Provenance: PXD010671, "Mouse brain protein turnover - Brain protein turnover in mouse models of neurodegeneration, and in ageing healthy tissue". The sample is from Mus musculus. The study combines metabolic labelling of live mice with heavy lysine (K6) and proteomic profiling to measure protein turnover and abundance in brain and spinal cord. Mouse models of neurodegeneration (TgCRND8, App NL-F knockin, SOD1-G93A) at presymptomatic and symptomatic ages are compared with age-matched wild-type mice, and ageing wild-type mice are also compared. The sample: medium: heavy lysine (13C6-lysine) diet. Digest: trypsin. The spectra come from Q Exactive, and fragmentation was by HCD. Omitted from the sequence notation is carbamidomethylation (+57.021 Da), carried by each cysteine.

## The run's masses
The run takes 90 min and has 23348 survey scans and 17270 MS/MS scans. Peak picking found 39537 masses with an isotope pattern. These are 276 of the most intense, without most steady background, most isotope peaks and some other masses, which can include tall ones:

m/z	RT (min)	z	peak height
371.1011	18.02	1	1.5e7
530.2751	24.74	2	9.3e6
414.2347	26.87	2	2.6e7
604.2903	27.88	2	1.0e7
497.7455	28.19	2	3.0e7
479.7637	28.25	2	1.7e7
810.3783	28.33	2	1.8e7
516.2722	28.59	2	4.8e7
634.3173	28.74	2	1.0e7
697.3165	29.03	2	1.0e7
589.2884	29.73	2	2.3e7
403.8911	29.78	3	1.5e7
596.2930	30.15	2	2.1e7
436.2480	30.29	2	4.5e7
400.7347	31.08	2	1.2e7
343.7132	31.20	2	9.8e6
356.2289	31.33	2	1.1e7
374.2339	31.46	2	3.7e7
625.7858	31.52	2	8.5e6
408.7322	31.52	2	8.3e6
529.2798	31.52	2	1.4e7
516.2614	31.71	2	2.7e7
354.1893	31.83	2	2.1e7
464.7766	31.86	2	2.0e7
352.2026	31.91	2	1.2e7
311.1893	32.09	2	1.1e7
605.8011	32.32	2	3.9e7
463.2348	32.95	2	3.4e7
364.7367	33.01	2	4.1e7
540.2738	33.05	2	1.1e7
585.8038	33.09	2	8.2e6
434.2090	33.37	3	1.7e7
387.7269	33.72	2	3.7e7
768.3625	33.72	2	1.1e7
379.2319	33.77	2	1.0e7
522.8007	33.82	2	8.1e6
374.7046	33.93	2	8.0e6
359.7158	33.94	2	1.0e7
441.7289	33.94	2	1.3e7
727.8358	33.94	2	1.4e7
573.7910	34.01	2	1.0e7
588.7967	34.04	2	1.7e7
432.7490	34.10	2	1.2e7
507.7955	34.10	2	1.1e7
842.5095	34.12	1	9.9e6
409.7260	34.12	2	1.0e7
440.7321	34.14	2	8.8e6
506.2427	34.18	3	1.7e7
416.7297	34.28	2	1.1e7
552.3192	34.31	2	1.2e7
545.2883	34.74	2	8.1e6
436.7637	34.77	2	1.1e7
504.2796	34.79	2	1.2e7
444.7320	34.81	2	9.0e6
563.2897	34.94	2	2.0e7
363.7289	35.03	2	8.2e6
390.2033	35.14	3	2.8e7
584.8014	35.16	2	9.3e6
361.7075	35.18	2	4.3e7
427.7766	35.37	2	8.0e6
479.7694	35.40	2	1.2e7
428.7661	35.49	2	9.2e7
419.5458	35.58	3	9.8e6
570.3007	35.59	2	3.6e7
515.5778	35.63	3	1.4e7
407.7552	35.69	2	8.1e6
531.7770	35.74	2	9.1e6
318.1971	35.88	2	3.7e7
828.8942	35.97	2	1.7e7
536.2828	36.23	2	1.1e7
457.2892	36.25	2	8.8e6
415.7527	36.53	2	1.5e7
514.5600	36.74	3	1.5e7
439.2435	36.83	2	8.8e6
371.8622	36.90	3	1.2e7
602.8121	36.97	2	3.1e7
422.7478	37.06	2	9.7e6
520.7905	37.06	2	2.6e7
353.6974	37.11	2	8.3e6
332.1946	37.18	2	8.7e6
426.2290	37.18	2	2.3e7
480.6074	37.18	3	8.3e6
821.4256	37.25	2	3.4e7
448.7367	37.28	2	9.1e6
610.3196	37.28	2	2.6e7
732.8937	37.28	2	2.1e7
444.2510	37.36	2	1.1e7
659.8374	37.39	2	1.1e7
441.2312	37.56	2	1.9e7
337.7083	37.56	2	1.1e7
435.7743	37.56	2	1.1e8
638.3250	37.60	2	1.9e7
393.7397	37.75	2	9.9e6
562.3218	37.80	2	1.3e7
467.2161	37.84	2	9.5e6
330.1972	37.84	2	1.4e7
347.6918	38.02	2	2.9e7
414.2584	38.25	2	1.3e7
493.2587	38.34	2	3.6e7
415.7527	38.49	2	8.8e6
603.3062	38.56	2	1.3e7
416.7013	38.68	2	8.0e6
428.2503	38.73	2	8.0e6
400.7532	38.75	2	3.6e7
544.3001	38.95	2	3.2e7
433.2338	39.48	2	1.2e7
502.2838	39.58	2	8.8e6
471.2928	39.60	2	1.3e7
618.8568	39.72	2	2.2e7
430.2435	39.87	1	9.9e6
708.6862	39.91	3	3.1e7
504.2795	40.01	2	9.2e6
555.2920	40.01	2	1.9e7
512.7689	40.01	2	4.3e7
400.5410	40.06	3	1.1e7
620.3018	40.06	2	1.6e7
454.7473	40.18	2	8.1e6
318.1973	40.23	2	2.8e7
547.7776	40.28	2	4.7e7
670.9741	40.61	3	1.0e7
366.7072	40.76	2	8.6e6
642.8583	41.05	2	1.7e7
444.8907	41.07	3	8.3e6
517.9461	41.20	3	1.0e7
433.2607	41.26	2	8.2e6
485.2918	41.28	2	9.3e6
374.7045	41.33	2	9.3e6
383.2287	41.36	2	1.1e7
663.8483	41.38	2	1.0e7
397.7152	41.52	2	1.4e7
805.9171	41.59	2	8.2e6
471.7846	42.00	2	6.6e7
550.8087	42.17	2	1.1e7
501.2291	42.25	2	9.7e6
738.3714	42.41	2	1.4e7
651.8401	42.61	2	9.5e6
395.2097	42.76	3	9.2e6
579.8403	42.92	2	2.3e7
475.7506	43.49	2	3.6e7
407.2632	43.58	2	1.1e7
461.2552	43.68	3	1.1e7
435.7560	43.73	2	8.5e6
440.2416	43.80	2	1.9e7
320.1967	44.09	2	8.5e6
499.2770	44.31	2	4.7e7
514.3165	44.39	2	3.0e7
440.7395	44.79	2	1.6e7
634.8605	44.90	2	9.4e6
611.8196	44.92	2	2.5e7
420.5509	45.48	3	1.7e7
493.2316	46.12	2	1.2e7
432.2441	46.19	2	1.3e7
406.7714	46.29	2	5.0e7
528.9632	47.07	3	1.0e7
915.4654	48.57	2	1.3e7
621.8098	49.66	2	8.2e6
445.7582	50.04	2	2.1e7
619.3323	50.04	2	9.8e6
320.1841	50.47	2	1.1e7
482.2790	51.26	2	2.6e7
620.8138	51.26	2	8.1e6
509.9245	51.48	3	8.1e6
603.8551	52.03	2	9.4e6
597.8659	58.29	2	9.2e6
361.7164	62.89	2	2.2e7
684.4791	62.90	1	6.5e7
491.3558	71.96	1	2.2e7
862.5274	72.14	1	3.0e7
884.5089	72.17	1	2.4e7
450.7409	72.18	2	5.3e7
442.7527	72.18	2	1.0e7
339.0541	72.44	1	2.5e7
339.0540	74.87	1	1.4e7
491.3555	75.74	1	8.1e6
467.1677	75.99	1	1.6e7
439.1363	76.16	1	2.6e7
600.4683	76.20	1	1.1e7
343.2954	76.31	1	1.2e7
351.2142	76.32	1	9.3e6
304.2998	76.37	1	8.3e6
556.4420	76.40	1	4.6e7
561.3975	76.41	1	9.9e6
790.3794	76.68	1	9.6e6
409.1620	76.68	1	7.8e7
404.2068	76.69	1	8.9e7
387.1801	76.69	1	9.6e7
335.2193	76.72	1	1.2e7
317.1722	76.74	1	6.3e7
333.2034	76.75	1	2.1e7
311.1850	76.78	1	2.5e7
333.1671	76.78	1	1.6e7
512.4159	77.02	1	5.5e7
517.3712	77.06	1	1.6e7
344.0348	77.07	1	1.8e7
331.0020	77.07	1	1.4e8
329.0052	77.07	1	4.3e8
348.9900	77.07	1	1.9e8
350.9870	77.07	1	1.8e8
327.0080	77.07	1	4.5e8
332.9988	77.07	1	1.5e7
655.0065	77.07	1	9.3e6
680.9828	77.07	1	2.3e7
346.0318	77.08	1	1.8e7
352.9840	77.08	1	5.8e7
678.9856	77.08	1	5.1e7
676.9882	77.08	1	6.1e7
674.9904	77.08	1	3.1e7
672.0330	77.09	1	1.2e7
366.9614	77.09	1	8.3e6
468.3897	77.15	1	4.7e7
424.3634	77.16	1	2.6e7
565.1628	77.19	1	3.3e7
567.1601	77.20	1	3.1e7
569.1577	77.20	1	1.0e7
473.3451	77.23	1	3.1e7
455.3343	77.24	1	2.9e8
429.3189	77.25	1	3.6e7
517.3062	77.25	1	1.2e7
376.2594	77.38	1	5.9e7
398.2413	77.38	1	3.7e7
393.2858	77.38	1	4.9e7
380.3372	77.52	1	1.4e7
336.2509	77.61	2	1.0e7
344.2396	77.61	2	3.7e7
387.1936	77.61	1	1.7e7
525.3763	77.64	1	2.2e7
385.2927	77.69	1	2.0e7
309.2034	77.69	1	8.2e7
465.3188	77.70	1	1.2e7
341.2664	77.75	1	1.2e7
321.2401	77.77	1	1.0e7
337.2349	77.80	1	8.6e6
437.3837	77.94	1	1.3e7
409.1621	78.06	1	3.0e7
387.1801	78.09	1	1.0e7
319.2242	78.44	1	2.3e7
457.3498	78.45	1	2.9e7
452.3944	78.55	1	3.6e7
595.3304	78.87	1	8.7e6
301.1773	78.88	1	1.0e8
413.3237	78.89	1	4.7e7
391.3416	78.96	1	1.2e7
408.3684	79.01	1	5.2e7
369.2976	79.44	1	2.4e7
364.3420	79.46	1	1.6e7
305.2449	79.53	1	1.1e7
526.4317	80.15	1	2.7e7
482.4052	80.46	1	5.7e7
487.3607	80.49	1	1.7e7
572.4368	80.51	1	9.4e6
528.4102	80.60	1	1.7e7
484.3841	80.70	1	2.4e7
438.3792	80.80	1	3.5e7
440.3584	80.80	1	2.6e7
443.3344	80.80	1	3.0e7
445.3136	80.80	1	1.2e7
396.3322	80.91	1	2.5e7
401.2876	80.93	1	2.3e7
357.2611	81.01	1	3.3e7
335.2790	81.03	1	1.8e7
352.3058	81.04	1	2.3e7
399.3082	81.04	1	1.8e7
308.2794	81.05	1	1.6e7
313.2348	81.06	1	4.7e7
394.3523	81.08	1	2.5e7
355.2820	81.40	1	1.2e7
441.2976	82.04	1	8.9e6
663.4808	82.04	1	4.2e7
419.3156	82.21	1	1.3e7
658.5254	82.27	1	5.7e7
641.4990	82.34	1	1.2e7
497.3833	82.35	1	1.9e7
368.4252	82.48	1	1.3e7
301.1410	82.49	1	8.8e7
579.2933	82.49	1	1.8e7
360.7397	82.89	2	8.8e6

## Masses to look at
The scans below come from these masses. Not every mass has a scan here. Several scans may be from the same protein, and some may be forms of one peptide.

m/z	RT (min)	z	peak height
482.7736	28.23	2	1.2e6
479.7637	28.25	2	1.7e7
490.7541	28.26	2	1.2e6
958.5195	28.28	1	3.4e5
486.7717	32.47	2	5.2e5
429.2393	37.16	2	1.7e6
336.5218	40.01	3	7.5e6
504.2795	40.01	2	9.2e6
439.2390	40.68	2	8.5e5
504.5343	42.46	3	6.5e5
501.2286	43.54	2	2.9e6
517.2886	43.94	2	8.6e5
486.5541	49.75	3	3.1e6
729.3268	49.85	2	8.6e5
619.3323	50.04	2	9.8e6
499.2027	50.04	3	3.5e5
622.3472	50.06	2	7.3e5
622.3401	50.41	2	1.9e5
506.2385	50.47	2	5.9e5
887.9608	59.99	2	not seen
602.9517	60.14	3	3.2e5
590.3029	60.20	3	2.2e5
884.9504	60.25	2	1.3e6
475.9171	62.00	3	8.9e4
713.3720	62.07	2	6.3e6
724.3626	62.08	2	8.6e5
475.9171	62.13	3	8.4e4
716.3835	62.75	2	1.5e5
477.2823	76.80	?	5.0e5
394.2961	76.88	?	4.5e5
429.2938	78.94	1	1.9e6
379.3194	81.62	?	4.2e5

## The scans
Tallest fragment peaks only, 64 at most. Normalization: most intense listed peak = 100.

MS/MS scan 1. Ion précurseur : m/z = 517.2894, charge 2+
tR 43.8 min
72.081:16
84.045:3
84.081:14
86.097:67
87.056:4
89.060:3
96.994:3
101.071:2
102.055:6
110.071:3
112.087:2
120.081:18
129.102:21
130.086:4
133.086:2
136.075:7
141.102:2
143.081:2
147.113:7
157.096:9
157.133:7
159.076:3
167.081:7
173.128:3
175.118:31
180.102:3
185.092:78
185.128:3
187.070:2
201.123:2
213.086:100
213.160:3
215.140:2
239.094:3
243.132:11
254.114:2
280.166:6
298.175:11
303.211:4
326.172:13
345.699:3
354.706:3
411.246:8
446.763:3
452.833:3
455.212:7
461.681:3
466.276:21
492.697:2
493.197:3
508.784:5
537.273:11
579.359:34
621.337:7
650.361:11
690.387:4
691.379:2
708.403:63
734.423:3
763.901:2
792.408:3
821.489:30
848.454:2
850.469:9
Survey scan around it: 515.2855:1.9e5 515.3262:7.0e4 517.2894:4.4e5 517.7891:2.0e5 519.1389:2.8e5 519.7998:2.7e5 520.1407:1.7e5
Match: (+26)-DALEIYKR
Probability correct: 0.85
Not ruled out: other (0.15)
From: Clathrin coat assembly protein AP180 (Snap91, Q61548)
Assignments: b2 (213.086) | a2 (185.092) | L/I immonium (86.097) | y5 (708.403) | y4 (579.359) | y1 (175.118) | y6 (821.489) | y3 (466.276) | K-17 immonium (84.081) | b3 (326.172) | int(LE) (243.132) | a3 (298.175) | y6^2+ (411.246) | Y immonium (136.075) | b4 (455.212) | int(AL-28) (157.133) | E immonium (102.055) | y5-18 (690.387) | y2 (303.211) | y7^2+ (446.763) | E-18 immonium (84.045) | y5^2+ (354.706) | y5-18^2+ (345.699) | int(AL) (185.128) | R-17 immonium (112.087) | y5-17 (691.379) | int(LE-28) (215.140)

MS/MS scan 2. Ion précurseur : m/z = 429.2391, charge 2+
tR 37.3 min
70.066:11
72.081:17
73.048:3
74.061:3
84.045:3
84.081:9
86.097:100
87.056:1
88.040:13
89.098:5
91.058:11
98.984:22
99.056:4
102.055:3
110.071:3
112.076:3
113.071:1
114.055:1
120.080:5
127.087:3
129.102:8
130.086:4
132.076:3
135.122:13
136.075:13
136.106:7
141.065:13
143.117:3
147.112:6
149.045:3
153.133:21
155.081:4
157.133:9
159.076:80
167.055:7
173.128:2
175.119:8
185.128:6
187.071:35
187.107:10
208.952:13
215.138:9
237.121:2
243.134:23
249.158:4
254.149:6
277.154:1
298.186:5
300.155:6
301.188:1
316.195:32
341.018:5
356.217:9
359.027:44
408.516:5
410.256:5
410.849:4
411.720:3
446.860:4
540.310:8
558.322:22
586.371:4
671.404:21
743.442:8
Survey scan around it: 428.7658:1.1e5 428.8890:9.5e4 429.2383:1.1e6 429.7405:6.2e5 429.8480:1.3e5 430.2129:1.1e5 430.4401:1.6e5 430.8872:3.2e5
Match: DALEIYK(+6)
Probability correct: 0.95
From: Clathrin coat assembly protein AP180 (Snap91, Q61548)
Assignments: L/I immonium (86.097) | a2 (159.076) | b2 (187.071) | y2 (316.195) | int(LE) (243.134) | y4 (558.322) | y5 (671.404) | y1 (153.133) | Y immonium (136.075) | a1 (88.040) | y1-18 (135.122) | int(LEI) (356.217) | int(LE-28) (215.138) | int(AL-28) (157.133) | y4-18 (540.310) | y1-17 (136.106) | int(AL) (185.128) | b3 (300.155) | y2-18 (298.186) | int(IY-28) (249.158) | E-18 immonium (84.045) | E immonium (102.055) | int(IY) (277.154)

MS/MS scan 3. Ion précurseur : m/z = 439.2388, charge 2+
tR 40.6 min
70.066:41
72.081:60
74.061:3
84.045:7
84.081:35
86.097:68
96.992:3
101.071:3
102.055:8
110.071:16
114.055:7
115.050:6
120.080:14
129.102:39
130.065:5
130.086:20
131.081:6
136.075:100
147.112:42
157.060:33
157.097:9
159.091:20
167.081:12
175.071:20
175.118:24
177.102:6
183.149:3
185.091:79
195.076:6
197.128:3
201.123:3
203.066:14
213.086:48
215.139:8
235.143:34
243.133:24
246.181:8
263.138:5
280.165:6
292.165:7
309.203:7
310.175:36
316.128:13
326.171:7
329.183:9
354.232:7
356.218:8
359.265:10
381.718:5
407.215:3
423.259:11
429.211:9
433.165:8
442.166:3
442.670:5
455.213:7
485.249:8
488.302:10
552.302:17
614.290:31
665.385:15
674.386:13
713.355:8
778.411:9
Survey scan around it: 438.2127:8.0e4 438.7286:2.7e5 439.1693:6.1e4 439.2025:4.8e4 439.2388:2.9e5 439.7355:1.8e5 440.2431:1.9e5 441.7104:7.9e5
Relative to scan 1, the neutral mass is about 156.10 Da lighter. The peaks in common include that scan's b2, b3 and b4. Moved by the same mass: that scan's y2 to 147.112 (y1 here), y3 to 310.175 (y2 here), y4 to 423.259 (y3 here), y5 to 552.302 (y4 here), y6 to 665.385 (y5 here).
Match: (+26)-DALEIYK
Probability correct: 0.80
Not ruled out: other (0.20)
From: Clathrin coat assembly protein AP180 (Snap91, Q61548), if the peptide is right
Assignments: Y immonium (136.075) | a2 (185.091) | L/I immonium (86.097) | b2 (213.086) | y1 (147.112) | y1-18 (129.102) | y2 (310.175) | K-17 immonium (84.081) | int(LE) (243.133) | y1-17 (130.086) | y4 (552.302) | y5 (665.385) | y3 (423.259) | b6-18 (713.355) | E immonium (102.055) | int(LE-28) (215.139) | int(LEI) (356.218) | a1 (114.055) | E-18 immonium (84.045) | b3 (326.171) | y2-18 (292.165) | b4 (455.213) | b2-18 (195.076)

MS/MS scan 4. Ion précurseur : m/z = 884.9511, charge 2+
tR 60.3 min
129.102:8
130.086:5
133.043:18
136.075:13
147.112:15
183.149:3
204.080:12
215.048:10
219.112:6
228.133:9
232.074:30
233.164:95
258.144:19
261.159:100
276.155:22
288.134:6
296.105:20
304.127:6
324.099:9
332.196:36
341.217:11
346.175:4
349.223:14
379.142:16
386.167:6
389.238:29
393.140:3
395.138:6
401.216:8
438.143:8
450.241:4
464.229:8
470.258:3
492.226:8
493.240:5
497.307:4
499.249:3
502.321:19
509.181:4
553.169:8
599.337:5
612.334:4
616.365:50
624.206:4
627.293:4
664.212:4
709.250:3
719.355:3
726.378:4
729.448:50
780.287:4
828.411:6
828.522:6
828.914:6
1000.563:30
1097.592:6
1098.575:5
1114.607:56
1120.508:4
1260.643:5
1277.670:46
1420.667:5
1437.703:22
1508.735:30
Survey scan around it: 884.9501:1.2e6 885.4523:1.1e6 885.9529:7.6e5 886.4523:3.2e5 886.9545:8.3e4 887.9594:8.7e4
Match: LFACYNDGVINLLEK
Probability correct: 0.99
From: Clathrin coat assembly protein AP180 (Snap91, Q61548)
Assignments: b2 (261.159) | a2 (233.164) | y10 (1114.607) | y5 (616.365) | y6 (729.448) | y11 (1277.670) | b3 (332.196) | y13 (1508.735) | int(AC) (232.074) | y9 (1000.563) | y3 (389.238) | y2 (276.155) | y12 (1437.703) | int(CY-28) (296.105) | y4 (502.321) | y2-18 (258.144) | C(cam) immonium (133.043) | int(FAC) (379.142) | y1 (147.112) | Y immonium (136.075) | int(AC-28) (204.080) | int(INL) (341.217) | int(CY) (324.099) | int(IN) (228.133) | b4 (492.226) | int(CYN) (438.143) | y1-18 (129.102) | a4 (464.229) | int(CYND) (553.169) | y14^2+ isotope (828.914) | int(ACY) (395.138) | y7 (828.522) | y14^2+ (828.411) | int(NDGV) (386.167) | int(FA) (219.112) | y1-17 (130.086) | y5-17 (599.337) | y11-17 (1260.643) | y12-17 (1420.667) | int(ACYN) (509.181) | int(NLLE) (470.258) | int(YND) (393.140) | y12^2+ (719.355)

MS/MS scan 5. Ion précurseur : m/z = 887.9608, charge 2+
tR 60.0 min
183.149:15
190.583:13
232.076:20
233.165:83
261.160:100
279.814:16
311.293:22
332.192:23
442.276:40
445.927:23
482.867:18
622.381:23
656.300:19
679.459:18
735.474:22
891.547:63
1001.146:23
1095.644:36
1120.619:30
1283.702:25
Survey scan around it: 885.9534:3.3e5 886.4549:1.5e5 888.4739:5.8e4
Compared with scan 4, the neutral mass is about 6.02 Da heavier. Recurring here: scan 4's b2 and b3. Shifted by that mass: scan 4's y5 to 622.381, y6 to 735.474, y10 to 1120.619, y11 to 1283.702.
Match: LFACYNDGVINLLEK(+6)
Probability correct: 0.99
From: Clathrin coat assembly protein AP180 (Snap91, Q61548)
Assignments: b2 (261.160) | a2 (233.165) | y8 (891.547) | y10 (1120.619) | y11 (1283.702) | b3 (332.192) | y5 (622.381) | y6 (735.474)

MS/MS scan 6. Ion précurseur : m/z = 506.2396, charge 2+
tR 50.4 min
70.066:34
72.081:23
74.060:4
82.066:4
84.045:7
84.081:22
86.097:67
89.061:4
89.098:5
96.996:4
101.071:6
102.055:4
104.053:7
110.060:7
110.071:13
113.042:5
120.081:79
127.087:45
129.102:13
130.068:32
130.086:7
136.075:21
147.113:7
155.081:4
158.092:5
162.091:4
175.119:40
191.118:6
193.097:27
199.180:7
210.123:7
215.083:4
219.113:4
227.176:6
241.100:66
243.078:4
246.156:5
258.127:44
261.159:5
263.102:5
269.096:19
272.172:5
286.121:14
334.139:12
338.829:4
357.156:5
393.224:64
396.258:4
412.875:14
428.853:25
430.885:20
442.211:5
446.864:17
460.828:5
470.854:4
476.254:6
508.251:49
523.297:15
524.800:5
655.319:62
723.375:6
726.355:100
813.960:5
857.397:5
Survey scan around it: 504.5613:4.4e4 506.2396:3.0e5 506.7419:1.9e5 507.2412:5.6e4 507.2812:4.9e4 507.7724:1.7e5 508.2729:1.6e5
Match: (+26)-QMAFDFAR
Probability correct: 0.85
Not ruled out: other (0.15)
From: Clathrin coat assembly protein AP180 (Snap91, Q61548)
Assignments: y6 (726.355) | F immonium (120.081) | y3 (393.224) | y5 (655.319) | y4 (508.251) | a1 (127.087) | a2 (258.127) | y1 (175.119) | b2-17 (269.096) | b2 (286.121) | int(AFD) (334.139) | Q-17 immonium (84.045) | M immonium (104.053) | int(AF-28) (191.118) | Q immonium (101.071) | y2 (246.156) | y1-17 (158.092) | y7 (857.397) | b3 (357.156) | int(FD) (263.102) | int(AF) (219.113) | b1 (155.081)

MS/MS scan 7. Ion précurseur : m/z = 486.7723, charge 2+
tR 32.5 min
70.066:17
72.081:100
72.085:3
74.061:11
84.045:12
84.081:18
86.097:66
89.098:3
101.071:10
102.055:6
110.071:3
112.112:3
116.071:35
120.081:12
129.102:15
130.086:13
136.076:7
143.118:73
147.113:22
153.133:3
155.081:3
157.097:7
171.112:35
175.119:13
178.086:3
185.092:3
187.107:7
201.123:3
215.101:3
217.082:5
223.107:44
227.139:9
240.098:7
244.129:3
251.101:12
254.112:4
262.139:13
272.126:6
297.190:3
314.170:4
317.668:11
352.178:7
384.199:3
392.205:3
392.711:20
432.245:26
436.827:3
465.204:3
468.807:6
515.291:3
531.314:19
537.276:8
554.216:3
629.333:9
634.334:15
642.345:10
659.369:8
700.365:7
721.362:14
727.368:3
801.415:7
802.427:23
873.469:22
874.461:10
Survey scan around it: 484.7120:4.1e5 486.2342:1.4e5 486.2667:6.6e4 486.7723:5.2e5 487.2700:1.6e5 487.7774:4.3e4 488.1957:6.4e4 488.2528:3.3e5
Match: VAE(me)QVGIDK
Probability correct: 0.90
From: Clathrin coat assembly protein AP180 (Snap91, Q61548)
Assignments: V immonium (72.081) | a2 (143.118) | L/I immonium (86.097) | b2 (171.112) | y4 (432.245) | y7 (802.427) | y1 (147.113) | y8 (873.469) | y7-18^2+ (392.711) | y5 (531.314) | K-17 immonium (84.081) | y1-18 (129.102) | y2 (262.139) | y1-17 (130.086) | Q-17 immonium (84.045) | y6-17 (642.345) | Q immonium (101.071) | y6 (659.369) | int(AE(me)-28) (187.107) | int(VG) (157.097) | int(E(me)Q) (272.126) | b3 (314.170) | int(E(me)Q-18) (254.112) | int(AE(me)) (215.101) | y2-18 (244.129)

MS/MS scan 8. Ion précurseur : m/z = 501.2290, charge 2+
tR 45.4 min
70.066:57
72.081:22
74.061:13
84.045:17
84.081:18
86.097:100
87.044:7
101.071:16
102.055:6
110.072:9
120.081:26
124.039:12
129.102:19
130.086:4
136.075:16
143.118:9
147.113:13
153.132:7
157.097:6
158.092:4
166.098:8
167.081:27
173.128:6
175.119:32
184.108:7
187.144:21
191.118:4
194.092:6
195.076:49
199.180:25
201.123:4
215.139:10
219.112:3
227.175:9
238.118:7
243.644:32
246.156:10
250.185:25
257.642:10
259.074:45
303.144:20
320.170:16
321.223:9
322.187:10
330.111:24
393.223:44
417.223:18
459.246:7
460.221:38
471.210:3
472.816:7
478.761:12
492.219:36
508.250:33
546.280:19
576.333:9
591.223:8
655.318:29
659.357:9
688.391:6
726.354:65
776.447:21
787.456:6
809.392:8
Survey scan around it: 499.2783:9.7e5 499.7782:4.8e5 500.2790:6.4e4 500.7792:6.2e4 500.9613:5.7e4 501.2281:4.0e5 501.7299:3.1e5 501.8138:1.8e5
Against scan 6, this peptide measures about 10.02 Da lighter. The peaks in common include that scan's y1, y2, y3, y4, y5 and y6.
Match: QM(ox)AFDFAR
Probability correct: 0.99
From: Clathrin coat assembly protein AP180 (Snap91, Q61548)
Assignments: y6 (726.354) | b2-17 (259.074) | y3 (393.223) | precursor-18^2+ (492.219) | y4 (508.250) | y1 (175.119) | y5 (655.318) | F immonium (120.081) | b3-17 (330.111) | Q-17 immonium (84.045) | a1 (101.071) | y2 (246.156) | y7-64 (809.392) | b5-18 (591.223) | y1-17 (158.092)

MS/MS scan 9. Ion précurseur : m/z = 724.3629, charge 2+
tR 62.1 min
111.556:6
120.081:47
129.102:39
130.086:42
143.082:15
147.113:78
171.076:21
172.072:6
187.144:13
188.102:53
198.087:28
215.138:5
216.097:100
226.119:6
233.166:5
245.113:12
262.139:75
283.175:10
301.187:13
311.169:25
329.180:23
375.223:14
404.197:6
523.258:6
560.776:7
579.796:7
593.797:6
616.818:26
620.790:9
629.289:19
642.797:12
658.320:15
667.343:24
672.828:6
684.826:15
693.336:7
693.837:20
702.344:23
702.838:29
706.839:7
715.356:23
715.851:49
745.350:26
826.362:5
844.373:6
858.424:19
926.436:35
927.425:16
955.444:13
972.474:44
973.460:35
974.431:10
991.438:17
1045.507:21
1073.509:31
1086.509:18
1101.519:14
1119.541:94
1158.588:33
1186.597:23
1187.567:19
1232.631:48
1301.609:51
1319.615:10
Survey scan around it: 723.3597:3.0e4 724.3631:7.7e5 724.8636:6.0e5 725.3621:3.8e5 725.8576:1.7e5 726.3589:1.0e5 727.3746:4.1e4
Match: unidentified

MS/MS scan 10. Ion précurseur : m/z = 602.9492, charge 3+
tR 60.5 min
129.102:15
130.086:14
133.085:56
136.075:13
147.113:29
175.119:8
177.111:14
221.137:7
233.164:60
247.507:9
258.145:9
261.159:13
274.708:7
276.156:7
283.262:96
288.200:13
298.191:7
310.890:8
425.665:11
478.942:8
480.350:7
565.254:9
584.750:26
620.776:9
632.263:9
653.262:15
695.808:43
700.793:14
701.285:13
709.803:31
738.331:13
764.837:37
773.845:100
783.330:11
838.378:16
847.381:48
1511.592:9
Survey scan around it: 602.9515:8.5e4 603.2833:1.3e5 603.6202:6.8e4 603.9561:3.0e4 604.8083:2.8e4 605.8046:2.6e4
Match: LFACYNDGVINLLEK with a calcium ion in place of two protons (+37.947 Da); the site is not settled
Probability correct: 0.40
Not ruled out: other (0.60)
From: Clathrin coat assembly protein AP180 (Snap91, Q61548), if the peptide is right
Assignments: y13^2+ (773.845) | a2 (233.164) | y14^2+ (847.381) | y13-18^2+ (764.837) | y1 (147.113) | y14-18^2+ (838.378) | y1-18 (129.102) | y1-17 (130.086) | y12^2+ (738.331) | b2 (261.159) | Y immonium (136.075) | y2-18 (258.145) | y14^3+ (565.254) | y2 (276.156)

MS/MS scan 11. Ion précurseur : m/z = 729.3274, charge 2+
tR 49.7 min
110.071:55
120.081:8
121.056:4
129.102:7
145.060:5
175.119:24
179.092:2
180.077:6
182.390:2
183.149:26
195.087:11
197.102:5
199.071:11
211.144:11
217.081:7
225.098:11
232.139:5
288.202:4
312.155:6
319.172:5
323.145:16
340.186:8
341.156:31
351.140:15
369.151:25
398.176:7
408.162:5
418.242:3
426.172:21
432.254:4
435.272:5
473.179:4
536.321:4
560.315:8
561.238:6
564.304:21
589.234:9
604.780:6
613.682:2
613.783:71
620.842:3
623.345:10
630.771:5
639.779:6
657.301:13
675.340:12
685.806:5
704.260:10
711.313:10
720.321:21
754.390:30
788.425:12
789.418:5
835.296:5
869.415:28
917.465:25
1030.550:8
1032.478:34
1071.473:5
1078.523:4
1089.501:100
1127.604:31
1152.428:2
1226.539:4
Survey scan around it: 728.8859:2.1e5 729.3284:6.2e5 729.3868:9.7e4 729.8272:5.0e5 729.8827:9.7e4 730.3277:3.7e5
Match: SGSHGYDMSTFIR
Probability correct: 0.99
From: Clathrin coat assembly protein AP180 (Snap91, Q61548)
Assignments: y9 (1089.501) | y10^2+ (613.783) | H immonium (110.071) | y8 (1032.478) | a4 (341.156) | y6 (754.390) | y7 (869.415) | b4 (369.151) | y1 (175.119) | b5 (426.172) | precursor-18^2+ (720.321) | b4-18 (351.140) | y11^2+ (657.301) | int(HG) (195.087) | int(SH) (225.098) | b7 (704.260) | y5 (623.345) | b6 (589.234) | F immonium (120.081) | a5 (398.176) | a6 (561.238) | y10-18^2+ (604.780) | y3 (435.272) | y12^2+ (685.806) | b2 (145.060) | int(SH-28) (197.102) | b5-18 (408.162) | b8 (835.296) | y4 (536.321) | y2 (288.202) | int(HGYD) (473.179) | y3-17 (418.242) | b11-18 (1152.428)
Probably mixed in: ESLPIELDQLSGR (2+), giving b2 (217.081) | y2 (232.139) | y3 (319.172) | y4 (432.254) | y5 (560.315) | y6 (675.340) | y7 (788.425) | y8 (917.465) | y9 (1030.550) | y10 (1127.604)

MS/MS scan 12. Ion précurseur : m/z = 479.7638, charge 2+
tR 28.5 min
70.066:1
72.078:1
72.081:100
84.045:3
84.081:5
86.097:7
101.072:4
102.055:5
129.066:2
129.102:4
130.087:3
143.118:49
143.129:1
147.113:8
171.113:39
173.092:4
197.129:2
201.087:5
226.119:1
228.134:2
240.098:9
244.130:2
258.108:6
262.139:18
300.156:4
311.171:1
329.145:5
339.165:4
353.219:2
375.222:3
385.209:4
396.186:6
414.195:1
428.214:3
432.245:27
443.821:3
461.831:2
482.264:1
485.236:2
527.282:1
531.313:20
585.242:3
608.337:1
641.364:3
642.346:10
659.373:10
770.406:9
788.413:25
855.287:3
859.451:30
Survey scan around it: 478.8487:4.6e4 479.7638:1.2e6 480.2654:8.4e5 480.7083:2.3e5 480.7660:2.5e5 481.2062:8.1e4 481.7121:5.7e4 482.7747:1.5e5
Against scan 7, this peptide measures about 14.02 Da lighter. Recurring here: that scan's b2, y1, y2, y4, y5 and y6. Shifted by that mass: that scan's b3 to 300.156, y7 to 788.413, y8 to 859.451.
Match: VAEQVGIDK
Probability correct: 0.99
From: Clathrin coat assembly protein AP180 (Snap91, Q61548)
Assignments: V immonium (72.081) | a2 (143.118) | b2 (171.113) | y8 (859.451) | y4 (432.245) | y7 (788.413) | y5 (531.313) | y2 (262.139) | y6-17 (642.346) | y6 (659.373) | y7-18 (770.406) | int(EQ-18) (240.098) | y1 (147.113) | L/I immonium (86.097) | int(EQ) (258.108) | int(AE) (201.087) | int(AEQ) (329.145) | E immonium (102.055) | K-17 immonium (84.081) | b3 (300.156) | int(VGID) (385.209) | y1-18 (129.102) | int(AE-28) (173.092) | Q immonium (101.072) | y3 (375.222) | b4 (428.214) | E-18 immonium (84.045) | y6-18 (641.364) | y1-17 (130.087) | y2-18 (244.130) | int(QV) (228.134) | int(EQVG) (414.195) | b5 (527.282)

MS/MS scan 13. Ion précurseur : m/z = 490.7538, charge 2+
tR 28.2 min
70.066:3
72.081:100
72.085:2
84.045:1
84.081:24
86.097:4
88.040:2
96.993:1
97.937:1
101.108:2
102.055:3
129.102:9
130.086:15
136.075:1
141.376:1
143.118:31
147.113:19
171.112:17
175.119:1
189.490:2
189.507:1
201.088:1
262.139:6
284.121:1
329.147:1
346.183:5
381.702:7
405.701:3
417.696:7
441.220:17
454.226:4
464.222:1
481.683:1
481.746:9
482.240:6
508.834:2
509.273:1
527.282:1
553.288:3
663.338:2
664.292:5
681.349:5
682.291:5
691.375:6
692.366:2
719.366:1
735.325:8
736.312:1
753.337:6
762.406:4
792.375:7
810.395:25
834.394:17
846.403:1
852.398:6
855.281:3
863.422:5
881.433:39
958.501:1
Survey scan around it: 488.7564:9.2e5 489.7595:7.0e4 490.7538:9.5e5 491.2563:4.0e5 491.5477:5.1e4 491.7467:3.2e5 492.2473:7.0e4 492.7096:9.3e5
Relative to scan 12, the neutral mass is about 21.98 Da heavier. Shared peaks include scan 12's b2, b5 and y1. Shifted by that mass: that scan's y2 to 284.121, y4 to 454.226, y6 to 681.349, y7 to 810.395, y8 to 881.433.
Match: VAEQVGIDK with a sodium ion in place of a proton (+21.982 Da); the site is not settled
Probability correct: 0.90
From: Clathrin coat assembly protein AP180 (Snap91, Q61548)
Assignments: V immonium (72.081) | y8 (881.433) | a2 (143.118) | y7 (810.395) | K-17 immonium (84.081) | y1 (147.113) | b2 (171.112) | y8^2+ (441.220) | b8 (834.394) | y1-17 (130.086) | y1-18 (129.102) | precursor-18^2+ (481.746) | precursor-17^2+ (482.240) | y6 (681.349) | y8-18 (863.422) | L/I immonium (86.097) | y4 (454.226) | y7^2+ (405.701) | E immonium (102.055) | K immonium (101.108) | y6-18 (663.338) | int(AE) (201.088) | y2 (284.121) | E-18 immonium (84.045) | b5 (527.282) | int(AEQ) (329.147) | b5-18 (509.273)

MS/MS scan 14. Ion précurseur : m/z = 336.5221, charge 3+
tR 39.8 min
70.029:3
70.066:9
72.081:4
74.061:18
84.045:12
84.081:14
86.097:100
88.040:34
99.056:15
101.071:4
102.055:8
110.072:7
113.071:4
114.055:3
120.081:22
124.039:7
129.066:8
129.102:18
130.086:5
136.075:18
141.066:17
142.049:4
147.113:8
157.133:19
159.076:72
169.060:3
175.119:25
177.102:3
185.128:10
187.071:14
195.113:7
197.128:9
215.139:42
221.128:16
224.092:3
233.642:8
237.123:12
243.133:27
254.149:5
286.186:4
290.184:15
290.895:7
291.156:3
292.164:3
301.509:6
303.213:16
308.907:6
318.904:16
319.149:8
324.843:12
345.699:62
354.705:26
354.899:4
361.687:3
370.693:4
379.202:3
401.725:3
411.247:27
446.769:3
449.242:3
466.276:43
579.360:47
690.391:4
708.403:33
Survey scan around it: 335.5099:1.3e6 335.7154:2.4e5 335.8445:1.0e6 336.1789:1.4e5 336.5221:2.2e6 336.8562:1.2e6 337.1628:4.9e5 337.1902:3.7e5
Against scan 1, the neutral mass is about 26.02 Da lighter. Shared peaks include scan 1's y1, y2, y3, y4, y5, y5^2+, y6^2+ and y7^2+. Moved by the same mass: that scan's b2 to 187.071.
Match: DALEIYKR
Probability correct: 0.99
From: Clathrin coat assembly protein AP180 (Snap91, Q61548)
Assignments: L/I immonium (86.097) | a2 (159.076) | y5-18^2+ (345.699) | y4 (579.360) | y3 (466.276) | int(LE-28) (215.139) | a1 (88.040) | y5 (708.403) | int(LE) (243.133) | y6^2+ (411.247) | y5^2+ (354.705) | y1 (175.119) | int(AL-28) (157.133) | Y immonium (136.075) | y2 (303.213) | y4^2+ (290.184) | K-17 immonium (84.081) | b2 (187.071) | E-18 immonium (84.045) | int(AL) (185.128) | y3^2+ (233.642) | E immonium (102.055) | y5-18 (690.391) | y2-17 (286.186) | b2-18 (169.060) | int(YK) (292.164) | y7^2+ (446.769)

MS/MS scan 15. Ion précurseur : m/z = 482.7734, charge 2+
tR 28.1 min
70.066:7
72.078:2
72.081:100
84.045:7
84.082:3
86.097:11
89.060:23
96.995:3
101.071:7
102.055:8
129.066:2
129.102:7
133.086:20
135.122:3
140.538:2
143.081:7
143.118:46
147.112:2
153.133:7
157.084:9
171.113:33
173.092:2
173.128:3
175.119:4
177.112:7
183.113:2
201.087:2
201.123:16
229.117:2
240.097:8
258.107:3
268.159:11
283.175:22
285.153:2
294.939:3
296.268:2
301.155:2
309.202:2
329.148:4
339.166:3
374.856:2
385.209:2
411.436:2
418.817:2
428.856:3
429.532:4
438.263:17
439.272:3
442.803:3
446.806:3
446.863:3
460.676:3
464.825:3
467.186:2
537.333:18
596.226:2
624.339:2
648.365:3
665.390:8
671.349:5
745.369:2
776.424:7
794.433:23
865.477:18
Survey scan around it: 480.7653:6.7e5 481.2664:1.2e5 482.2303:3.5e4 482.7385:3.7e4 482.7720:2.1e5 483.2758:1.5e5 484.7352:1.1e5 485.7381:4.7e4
Compared with scan 12, this peptide measures about 6.02 Da heavier. Recurring here: scan 12's b2. Moved by the same mass: that scan's y1 to 153.133, y2 to 268.159, y4 to 438.263, y5 to 537.333, y6 to 665.390.
Match: VAEQVGIDK(+6)
Probability correct: 0.99
From: Clathrin coat assembly protein AP180 (Snap91, Q61548)
Assignments: V immonium (72.081) | a2 (143.118) | b2 (171.113) | y7 (794.433) | y8 (865.477) | y5 (537.333) | y4 (438.263) | int(ID-28) (201.123) | L/I immonium (86.097) | y2 (268.159) | E immonium (102.055) | int(EQ-18) (240.097) | y6 (665.390) | y7-18 (776.424) | y1 (153.133) | E-18 immonium (84.045) | Q immonium (101.071) | int(AEQ) (329.148) | y6-17 (648.365) | y1-18 (135.122) | int(EQ) (258.107) | int(QVG) (285.153) | int(AE) (201.087) | int(VGID) (385.209) | int(AE-28) (173.092) | int(ID) (229.117)

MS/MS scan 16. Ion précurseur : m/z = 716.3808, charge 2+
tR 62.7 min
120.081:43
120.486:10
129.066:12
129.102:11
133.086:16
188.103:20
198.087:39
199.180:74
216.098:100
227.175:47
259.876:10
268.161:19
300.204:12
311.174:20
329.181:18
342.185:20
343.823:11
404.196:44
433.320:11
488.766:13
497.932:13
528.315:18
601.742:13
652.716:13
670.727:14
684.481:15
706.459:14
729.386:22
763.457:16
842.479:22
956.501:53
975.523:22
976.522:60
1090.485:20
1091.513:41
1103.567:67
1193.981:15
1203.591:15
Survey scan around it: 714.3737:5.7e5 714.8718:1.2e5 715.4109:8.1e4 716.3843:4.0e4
Match: NTLFNLSNFLDK(+6)
Probability correct: 0.99
From: Clathrin coat assembly protein AP180 (Snap91, Q61548) (or a close relative)
Assignments: b2 (216.098) | y9 (1103.567) | y8 (956.501) | F immonium (120.081) | b2-18 (198.087) | y6 (729.386) | y7 (842.479) | a2 (188.103) | b3-18 (311.174) | y2 (268.161) | y4 (528.315) | b3 (329.181)

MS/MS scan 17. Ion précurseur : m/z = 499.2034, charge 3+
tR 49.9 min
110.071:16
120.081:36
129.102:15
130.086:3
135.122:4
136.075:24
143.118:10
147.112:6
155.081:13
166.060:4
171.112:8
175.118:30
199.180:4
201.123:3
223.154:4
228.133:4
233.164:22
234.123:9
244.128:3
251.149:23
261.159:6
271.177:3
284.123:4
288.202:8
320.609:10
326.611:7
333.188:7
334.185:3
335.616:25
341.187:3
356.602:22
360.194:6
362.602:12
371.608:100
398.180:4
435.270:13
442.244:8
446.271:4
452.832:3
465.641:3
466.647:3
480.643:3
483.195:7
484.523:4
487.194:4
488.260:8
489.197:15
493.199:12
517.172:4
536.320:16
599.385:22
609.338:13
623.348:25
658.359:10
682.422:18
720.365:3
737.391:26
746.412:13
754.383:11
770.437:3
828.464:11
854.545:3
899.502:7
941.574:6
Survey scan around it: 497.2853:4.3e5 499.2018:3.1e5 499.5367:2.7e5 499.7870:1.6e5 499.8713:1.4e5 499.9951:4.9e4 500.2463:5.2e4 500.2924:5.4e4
Compared with scan 11, this peptide measures about 37.95 Da heavier. The peaks in common include scan 11's y1, y2, y3, y4, y5 and y6.
Match: SGSHGYDMSTFIR, carrying a calcium ion in place of two protons (+37.947 Da) at an undetermined site
Probability correct: 0.90
From: Clathrin coat assembly protein AP180 (Snap91, Q61548)
Assignments: b7^2+ (371.608) | F immonium (120.081) | y1 (175.118) | y5 (623.348) | Y immonium (136.075) | int(FI-28) (233.164) | H immonium (110.071) | y4 (536.320) | y3 (435.270) | precursor-18^3+ (493.199) | b7-18^2+ (362.602) | y6 (754.383) | y2 (288.202) | int(FI) (261.159) | b9^2+ (480.643) | y2-17 (271.177)

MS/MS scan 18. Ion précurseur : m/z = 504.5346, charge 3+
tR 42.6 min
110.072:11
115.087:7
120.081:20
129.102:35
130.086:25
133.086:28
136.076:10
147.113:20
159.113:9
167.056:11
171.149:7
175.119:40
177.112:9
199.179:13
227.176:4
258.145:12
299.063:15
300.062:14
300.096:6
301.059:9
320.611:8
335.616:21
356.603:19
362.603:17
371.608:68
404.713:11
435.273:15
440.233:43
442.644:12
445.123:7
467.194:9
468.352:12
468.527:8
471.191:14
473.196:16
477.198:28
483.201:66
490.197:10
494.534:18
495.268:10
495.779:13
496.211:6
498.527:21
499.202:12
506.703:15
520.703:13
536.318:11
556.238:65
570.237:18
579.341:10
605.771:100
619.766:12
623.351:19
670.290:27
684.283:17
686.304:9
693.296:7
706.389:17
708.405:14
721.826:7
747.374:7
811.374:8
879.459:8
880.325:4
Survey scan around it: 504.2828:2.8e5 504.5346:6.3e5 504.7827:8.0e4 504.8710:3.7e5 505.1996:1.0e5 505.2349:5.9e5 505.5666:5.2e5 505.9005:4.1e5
Relative to scan 17, this peptide measures about 15.99 Da heavier. The peaks in common include scan 17's b7^2+, y1, y3, y4 and y5.
Match: SGSHGYDM(ox)STFIR and a calcium ion in place of two protons (+37.947 Da), position not fixed by the fragments
Probability correct: 0.90
From: Clathrin coat assembly protein AP180 (Snap91, Q61548)
Assignments: b7^2+ (371.608) | precursor-64^3+ (483.201) | y1 (175.119) | precursor-18^3+ (498.527) | F immonium (120.081) | y5 (623.351) | b7-18^2+ (362.603) | y6-64 (706.389) | y3 (435.273) | y4 (536.318) | H immonium (110.072) | Y immonium (136.076) | b8^2+ (445.123)

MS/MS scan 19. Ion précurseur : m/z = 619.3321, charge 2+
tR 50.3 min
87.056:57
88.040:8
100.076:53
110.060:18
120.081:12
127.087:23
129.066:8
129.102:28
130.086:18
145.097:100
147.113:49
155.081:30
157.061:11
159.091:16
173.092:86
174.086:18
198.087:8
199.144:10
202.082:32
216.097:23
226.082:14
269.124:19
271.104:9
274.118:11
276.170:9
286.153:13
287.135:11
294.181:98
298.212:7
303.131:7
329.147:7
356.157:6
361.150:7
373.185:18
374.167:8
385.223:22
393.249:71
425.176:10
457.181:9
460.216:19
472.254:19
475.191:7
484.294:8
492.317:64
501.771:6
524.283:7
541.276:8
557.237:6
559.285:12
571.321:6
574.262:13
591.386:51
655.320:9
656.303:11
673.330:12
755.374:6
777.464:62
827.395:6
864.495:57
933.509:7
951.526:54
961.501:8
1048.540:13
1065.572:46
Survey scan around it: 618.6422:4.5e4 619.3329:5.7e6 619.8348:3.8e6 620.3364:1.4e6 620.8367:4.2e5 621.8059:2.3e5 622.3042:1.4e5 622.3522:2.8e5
Match: ATNSSWVVVFK
Probability correct: 0.99
From: Clathrin coat assembly protein AP180 (Snap91, Q61548)
Assignments: a2 (145.097) | y2 (294.181) | b2 (173.092) | y3 (393.249) | y4 (492.317) | y6 (777.464) | y7 (864.495) | N immonium (87.056) | y8 (951.526) | y5 (591.386) | y1 (147.113) | y9 (1065.572) | int(NS) (202.082) | b2-18 (155.081) | y1-18 (129.102) | int(TN) (216.097) | int(WVV) (385.223) | int(SWVV) (472.254) | int(SSWV) (460.216) | b3-18 (269.124) | y1-17 (130.086) | int(NS-28) (174.086) | int(SWV) (373.185) | W immonium (159.091) | int(WV) (286.153) | y9-17 (1048.540) | F immonium (120.081) | int(SW) (274.118) | b3 (287.135) | int(VV) (199.144) | y2-18 (276.170) | int(WVVV) (484.294) | int(TN-18) (198.087) | b4 (374.167) | int(SSW) (361.150) | y8-18 (933.509) | int(VVV) (298.212) | int(TNS) (303.131) | int(NSSW) (475.191) | y9-18^2+ (524.283) | b8-18 (827.395) | b4-18 (356.157)

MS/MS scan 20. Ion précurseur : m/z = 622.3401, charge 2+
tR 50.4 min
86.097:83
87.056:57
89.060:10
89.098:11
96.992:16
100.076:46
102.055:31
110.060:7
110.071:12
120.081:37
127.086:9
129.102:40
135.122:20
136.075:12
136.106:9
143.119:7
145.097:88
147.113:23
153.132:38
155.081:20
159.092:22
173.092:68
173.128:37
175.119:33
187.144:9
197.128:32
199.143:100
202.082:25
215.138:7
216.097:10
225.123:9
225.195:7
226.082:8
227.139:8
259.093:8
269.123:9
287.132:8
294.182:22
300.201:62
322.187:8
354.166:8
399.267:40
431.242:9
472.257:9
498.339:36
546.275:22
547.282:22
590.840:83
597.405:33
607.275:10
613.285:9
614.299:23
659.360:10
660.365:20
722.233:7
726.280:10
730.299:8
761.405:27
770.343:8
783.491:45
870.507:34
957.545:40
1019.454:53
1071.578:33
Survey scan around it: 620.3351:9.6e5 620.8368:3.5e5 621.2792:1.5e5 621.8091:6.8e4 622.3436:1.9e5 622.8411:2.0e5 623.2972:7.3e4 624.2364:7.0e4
Against scan 19, the neutral mass is about 6.02 Da heavier. Shared peaks include that scan's b2 and b3. Shifted by that mass: scan 19's y1 to 153.132, y2 to 300.201, y3 to 399.267, y4 to 498.339, y5 to 597.405.
Match: ATNSSWVVVFK(+6)
Probability correct: 0.99
From: Clathrin coat assembly protein AP180 (Snap91, Q61548)
Assignments: a2 (145.097) | b2 (173.092) | y2 (300.201) | N immonium (87.056) | y6 (783.491) | y3 (399.267) | y8 (957.545) | y1 (153.132) | F immonium (120.081) | y4 (498.339) | y7 (870.507) | y9 (1071.578) | y5 (597.405) | W immonium (159.092) | y1-18 (135.122) | b2-18 (155.081) | y1-17 (136.106) | b3-18 (269.123) | int(SWVV) (472.257) | b3 (287.132)

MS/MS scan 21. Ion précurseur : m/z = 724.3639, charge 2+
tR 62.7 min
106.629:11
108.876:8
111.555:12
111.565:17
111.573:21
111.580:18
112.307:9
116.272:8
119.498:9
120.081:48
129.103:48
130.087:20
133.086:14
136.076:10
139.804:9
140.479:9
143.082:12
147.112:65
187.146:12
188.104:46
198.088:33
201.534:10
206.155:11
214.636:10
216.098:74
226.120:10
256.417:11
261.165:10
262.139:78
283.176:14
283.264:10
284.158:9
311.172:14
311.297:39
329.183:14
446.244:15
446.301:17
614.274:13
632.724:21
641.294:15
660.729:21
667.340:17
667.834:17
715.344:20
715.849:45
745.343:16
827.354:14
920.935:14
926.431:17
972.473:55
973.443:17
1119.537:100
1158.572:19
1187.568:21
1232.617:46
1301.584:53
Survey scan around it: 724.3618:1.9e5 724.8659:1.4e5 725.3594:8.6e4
Match: unknown

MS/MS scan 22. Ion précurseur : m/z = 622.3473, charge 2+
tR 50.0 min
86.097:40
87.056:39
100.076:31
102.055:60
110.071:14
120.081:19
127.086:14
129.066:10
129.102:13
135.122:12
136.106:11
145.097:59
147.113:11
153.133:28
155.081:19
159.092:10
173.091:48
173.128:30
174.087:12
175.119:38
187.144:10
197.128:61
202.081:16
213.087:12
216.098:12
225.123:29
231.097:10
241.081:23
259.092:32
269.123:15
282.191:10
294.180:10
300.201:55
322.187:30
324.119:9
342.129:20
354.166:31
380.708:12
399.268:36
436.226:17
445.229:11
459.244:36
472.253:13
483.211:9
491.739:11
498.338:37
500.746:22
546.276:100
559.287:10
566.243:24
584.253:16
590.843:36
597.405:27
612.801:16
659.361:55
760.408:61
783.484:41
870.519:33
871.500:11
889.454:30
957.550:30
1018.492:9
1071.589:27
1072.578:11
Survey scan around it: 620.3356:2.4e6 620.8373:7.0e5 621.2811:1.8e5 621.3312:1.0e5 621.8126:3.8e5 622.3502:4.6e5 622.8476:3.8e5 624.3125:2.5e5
Same precursor as scan 20 and at about the same time. The peaks in common include scan 20's y2, y3, y4, y5, y6, y7, y8 and y9.
Match: ATNSSWVVVFK(+6)
Probability correct: 0.99
From: Clathrin coat assembly protein AP180 (Snap91, Q61548)
Assignments: a2 (145.097) | y2 (300.201) | b2 (173.091) | y6 (783.484) | N immonium (87.056) | y4 (498.338) | y3 (399.268) | y7 (870.519) | y8 (957.550) | y1 (153.133) | y9 (1071.589) | y5 (597.405) | F immonium (120.081) | b2-18 (155.081) | b3-18 (269.123) | int(SWVV) (472.253) | y1-18 (135.122) | y1-17 (136.106) | W immonium (159.092) | y2-18 (282.191)

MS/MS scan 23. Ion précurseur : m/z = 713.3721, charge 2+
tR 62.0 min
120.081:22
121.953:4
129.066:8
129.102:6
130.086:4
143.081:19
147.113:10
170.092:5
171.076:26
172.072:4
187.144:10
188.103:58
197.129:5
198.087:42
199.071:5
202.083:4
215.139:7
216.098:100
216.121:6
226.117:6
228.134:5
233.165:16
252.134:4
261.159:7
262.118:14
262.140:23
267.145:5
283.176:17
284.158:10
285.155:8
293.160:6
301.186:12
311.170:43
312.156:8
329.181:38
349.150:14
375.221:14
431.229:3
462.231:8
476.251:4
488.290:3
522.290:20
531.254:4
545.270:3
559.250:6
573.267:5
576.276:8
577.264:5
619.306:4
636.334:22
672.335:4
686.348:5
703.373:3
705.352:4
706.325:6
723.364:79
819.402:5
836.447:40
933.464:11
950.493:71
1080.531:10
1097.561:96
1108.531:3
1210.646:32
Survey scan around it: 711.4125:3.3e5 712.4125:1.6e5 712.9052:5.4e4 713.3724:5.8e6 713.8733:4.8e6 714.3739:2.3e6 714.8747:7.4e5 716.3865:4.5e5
Compared with scan 16, the neutral mass is about 6.02 Da lighter. Shared peaks include scan 16's b2 and b3. Moved by the same mass: that scan's y2 to 262.140, y4 to 522.290, y6 to 723.364, y7 to 836.447, y8 to 950.493.
Match: NTLFNLSNFLDK
Probability correct: 0.99
From: Clathrin coat assembly protein AP180 (Snap91, Q61548) (or a close relative)
Assignments: b2 (216.098) | y9 (1097.561) | y6 (723.364) | y8 (950.493) | a2 (188.103) | b3-18 (311.170) | b2-18 (198.087) | y7 (836.447) | b3 (329.181) | y10 (1210.646) | y2 (262.140) | y5 (636.334) | F immonium (120.081) | y4 (522.290) | int(LF-28) (233.165) | y3 (375.221) | int(FN) (262.118) | int(SNF) (349.150) | a3 (301.186) | y8-17 (933.464) | y1 (147.113) | int(TL-28) (187.144) | y9-17 (1080.531) | b3-17 (312.156) | int(FNLS) (462.231) | int(TL) (215.139) | int(LF) (261.159) | y1-18 (129.102) | int(NL) (228.134) | b2-17 (199.071) | b6-17 (686.348) | int(TL-18) (197.129) | b5-17 (573.267) | y1-17 (130.086) | y6-18 (705.352) | b4 (476.251) | int(SN) (202.083) | y5-17 (619.306) | int(LFNL) (488.290) | b6 (703.373)

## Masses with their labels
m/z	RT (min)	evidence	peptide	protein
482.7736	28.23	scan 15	VAEQVGIDK(+6)	Snap91
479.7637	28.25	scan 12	VAEQVGIDK	Snap91
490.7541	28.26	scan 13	VAEQVGIDK, carrying a sodium ion in place of a proton (+21.982 Da) at an undetermined site	Snap91
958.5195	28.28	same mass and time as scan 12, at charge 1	VAEQVGIDK	Snap91
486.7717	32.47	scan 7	VAE(me)QVGIDK	Snap91
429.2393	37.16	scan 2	DALEIYK(+6)	Snap91
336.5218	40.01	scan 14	DALEIYKR	Snap91
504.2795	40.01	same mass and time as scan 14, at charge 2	DALEIYKR	Snap91
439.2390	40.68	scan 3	(+26)-DALEIYK (uncertain)	Snap91, if the peptide is right
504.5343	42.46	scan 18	SGSHGYDM(ox)STFIR and a calcium ion in place of two protons (+37.947 Da), position not fixed by the fragments	Snap91
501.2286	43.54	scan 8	QM(ox)AFDFAR	Snap91
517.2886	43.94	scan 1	(+26)-DALEIYKR	Snap91
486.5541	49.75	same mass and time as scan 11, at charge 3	SGSHGYDMSTFIR	Snap91
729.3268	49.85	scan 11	SGSHGYDMSTFIR	Snap91
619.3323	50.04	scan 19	ATNSSWVVVFK	Snap91
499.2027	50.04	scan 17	SGSHGYDMSTFIR and a calcium ion in place of two protons (+37.947 Da), position not fixed by the fragments	Snap91
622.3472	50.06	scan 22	ATNSSWVVVFK(+6)	Snap91
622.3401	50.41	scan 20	ATNSSWVVVFK(+6)	Snap91
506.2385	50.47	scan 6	(+26)-QMAFDFAR	Snap91
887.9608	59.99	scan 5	LFACYNDGVINLLEK(+6)	Snap91
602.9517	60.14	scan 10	LFACYNDGVINLLEK + a calcium ion in place of two protons (+37.947 Da) (site open) (only a guess)	Snap91, if the peptide is right
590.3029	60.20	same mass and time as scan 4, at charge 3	LFACYNDGVINLLEK	Snap91
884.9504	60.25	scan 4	LFACYNDGVINLLEK	Snap91
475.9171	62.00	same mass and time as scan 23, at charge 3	NTLFNLSNFLDK	Snap91 (or a close relative)
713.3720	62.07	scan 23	NTLFNLSNFLDK	Snap91 (or a close relative)
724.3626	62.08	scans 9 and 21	unlabelled	-
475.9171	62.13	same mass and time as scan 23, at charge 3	NTLFNLSNFLDK	Snap91 (or a close relative)
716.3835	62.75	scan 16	NTLFNLSNFLDK(+6)	Snap91 (or a close relative)
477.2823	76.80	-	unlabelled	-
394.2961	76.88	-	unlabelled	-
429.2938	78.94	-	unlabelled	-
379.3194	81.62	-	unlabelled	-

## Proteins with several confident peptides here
- Scans 1, 2, 4, 5, 6, 7, 8, 11, 12, 13, 14, 15, 16, 17, 18, 19, 20, 22 and 23: 8 peptides of Clathrin coat assembly protein AP180 (Snap91, Q61548). These scans cover residues 67-77, 101-125, 140-147, 207-221, 232-239 and 253-261 of its 901 residues. 1 of the peptides could also come from a close relative. Scans 3 and 10 may belong here too.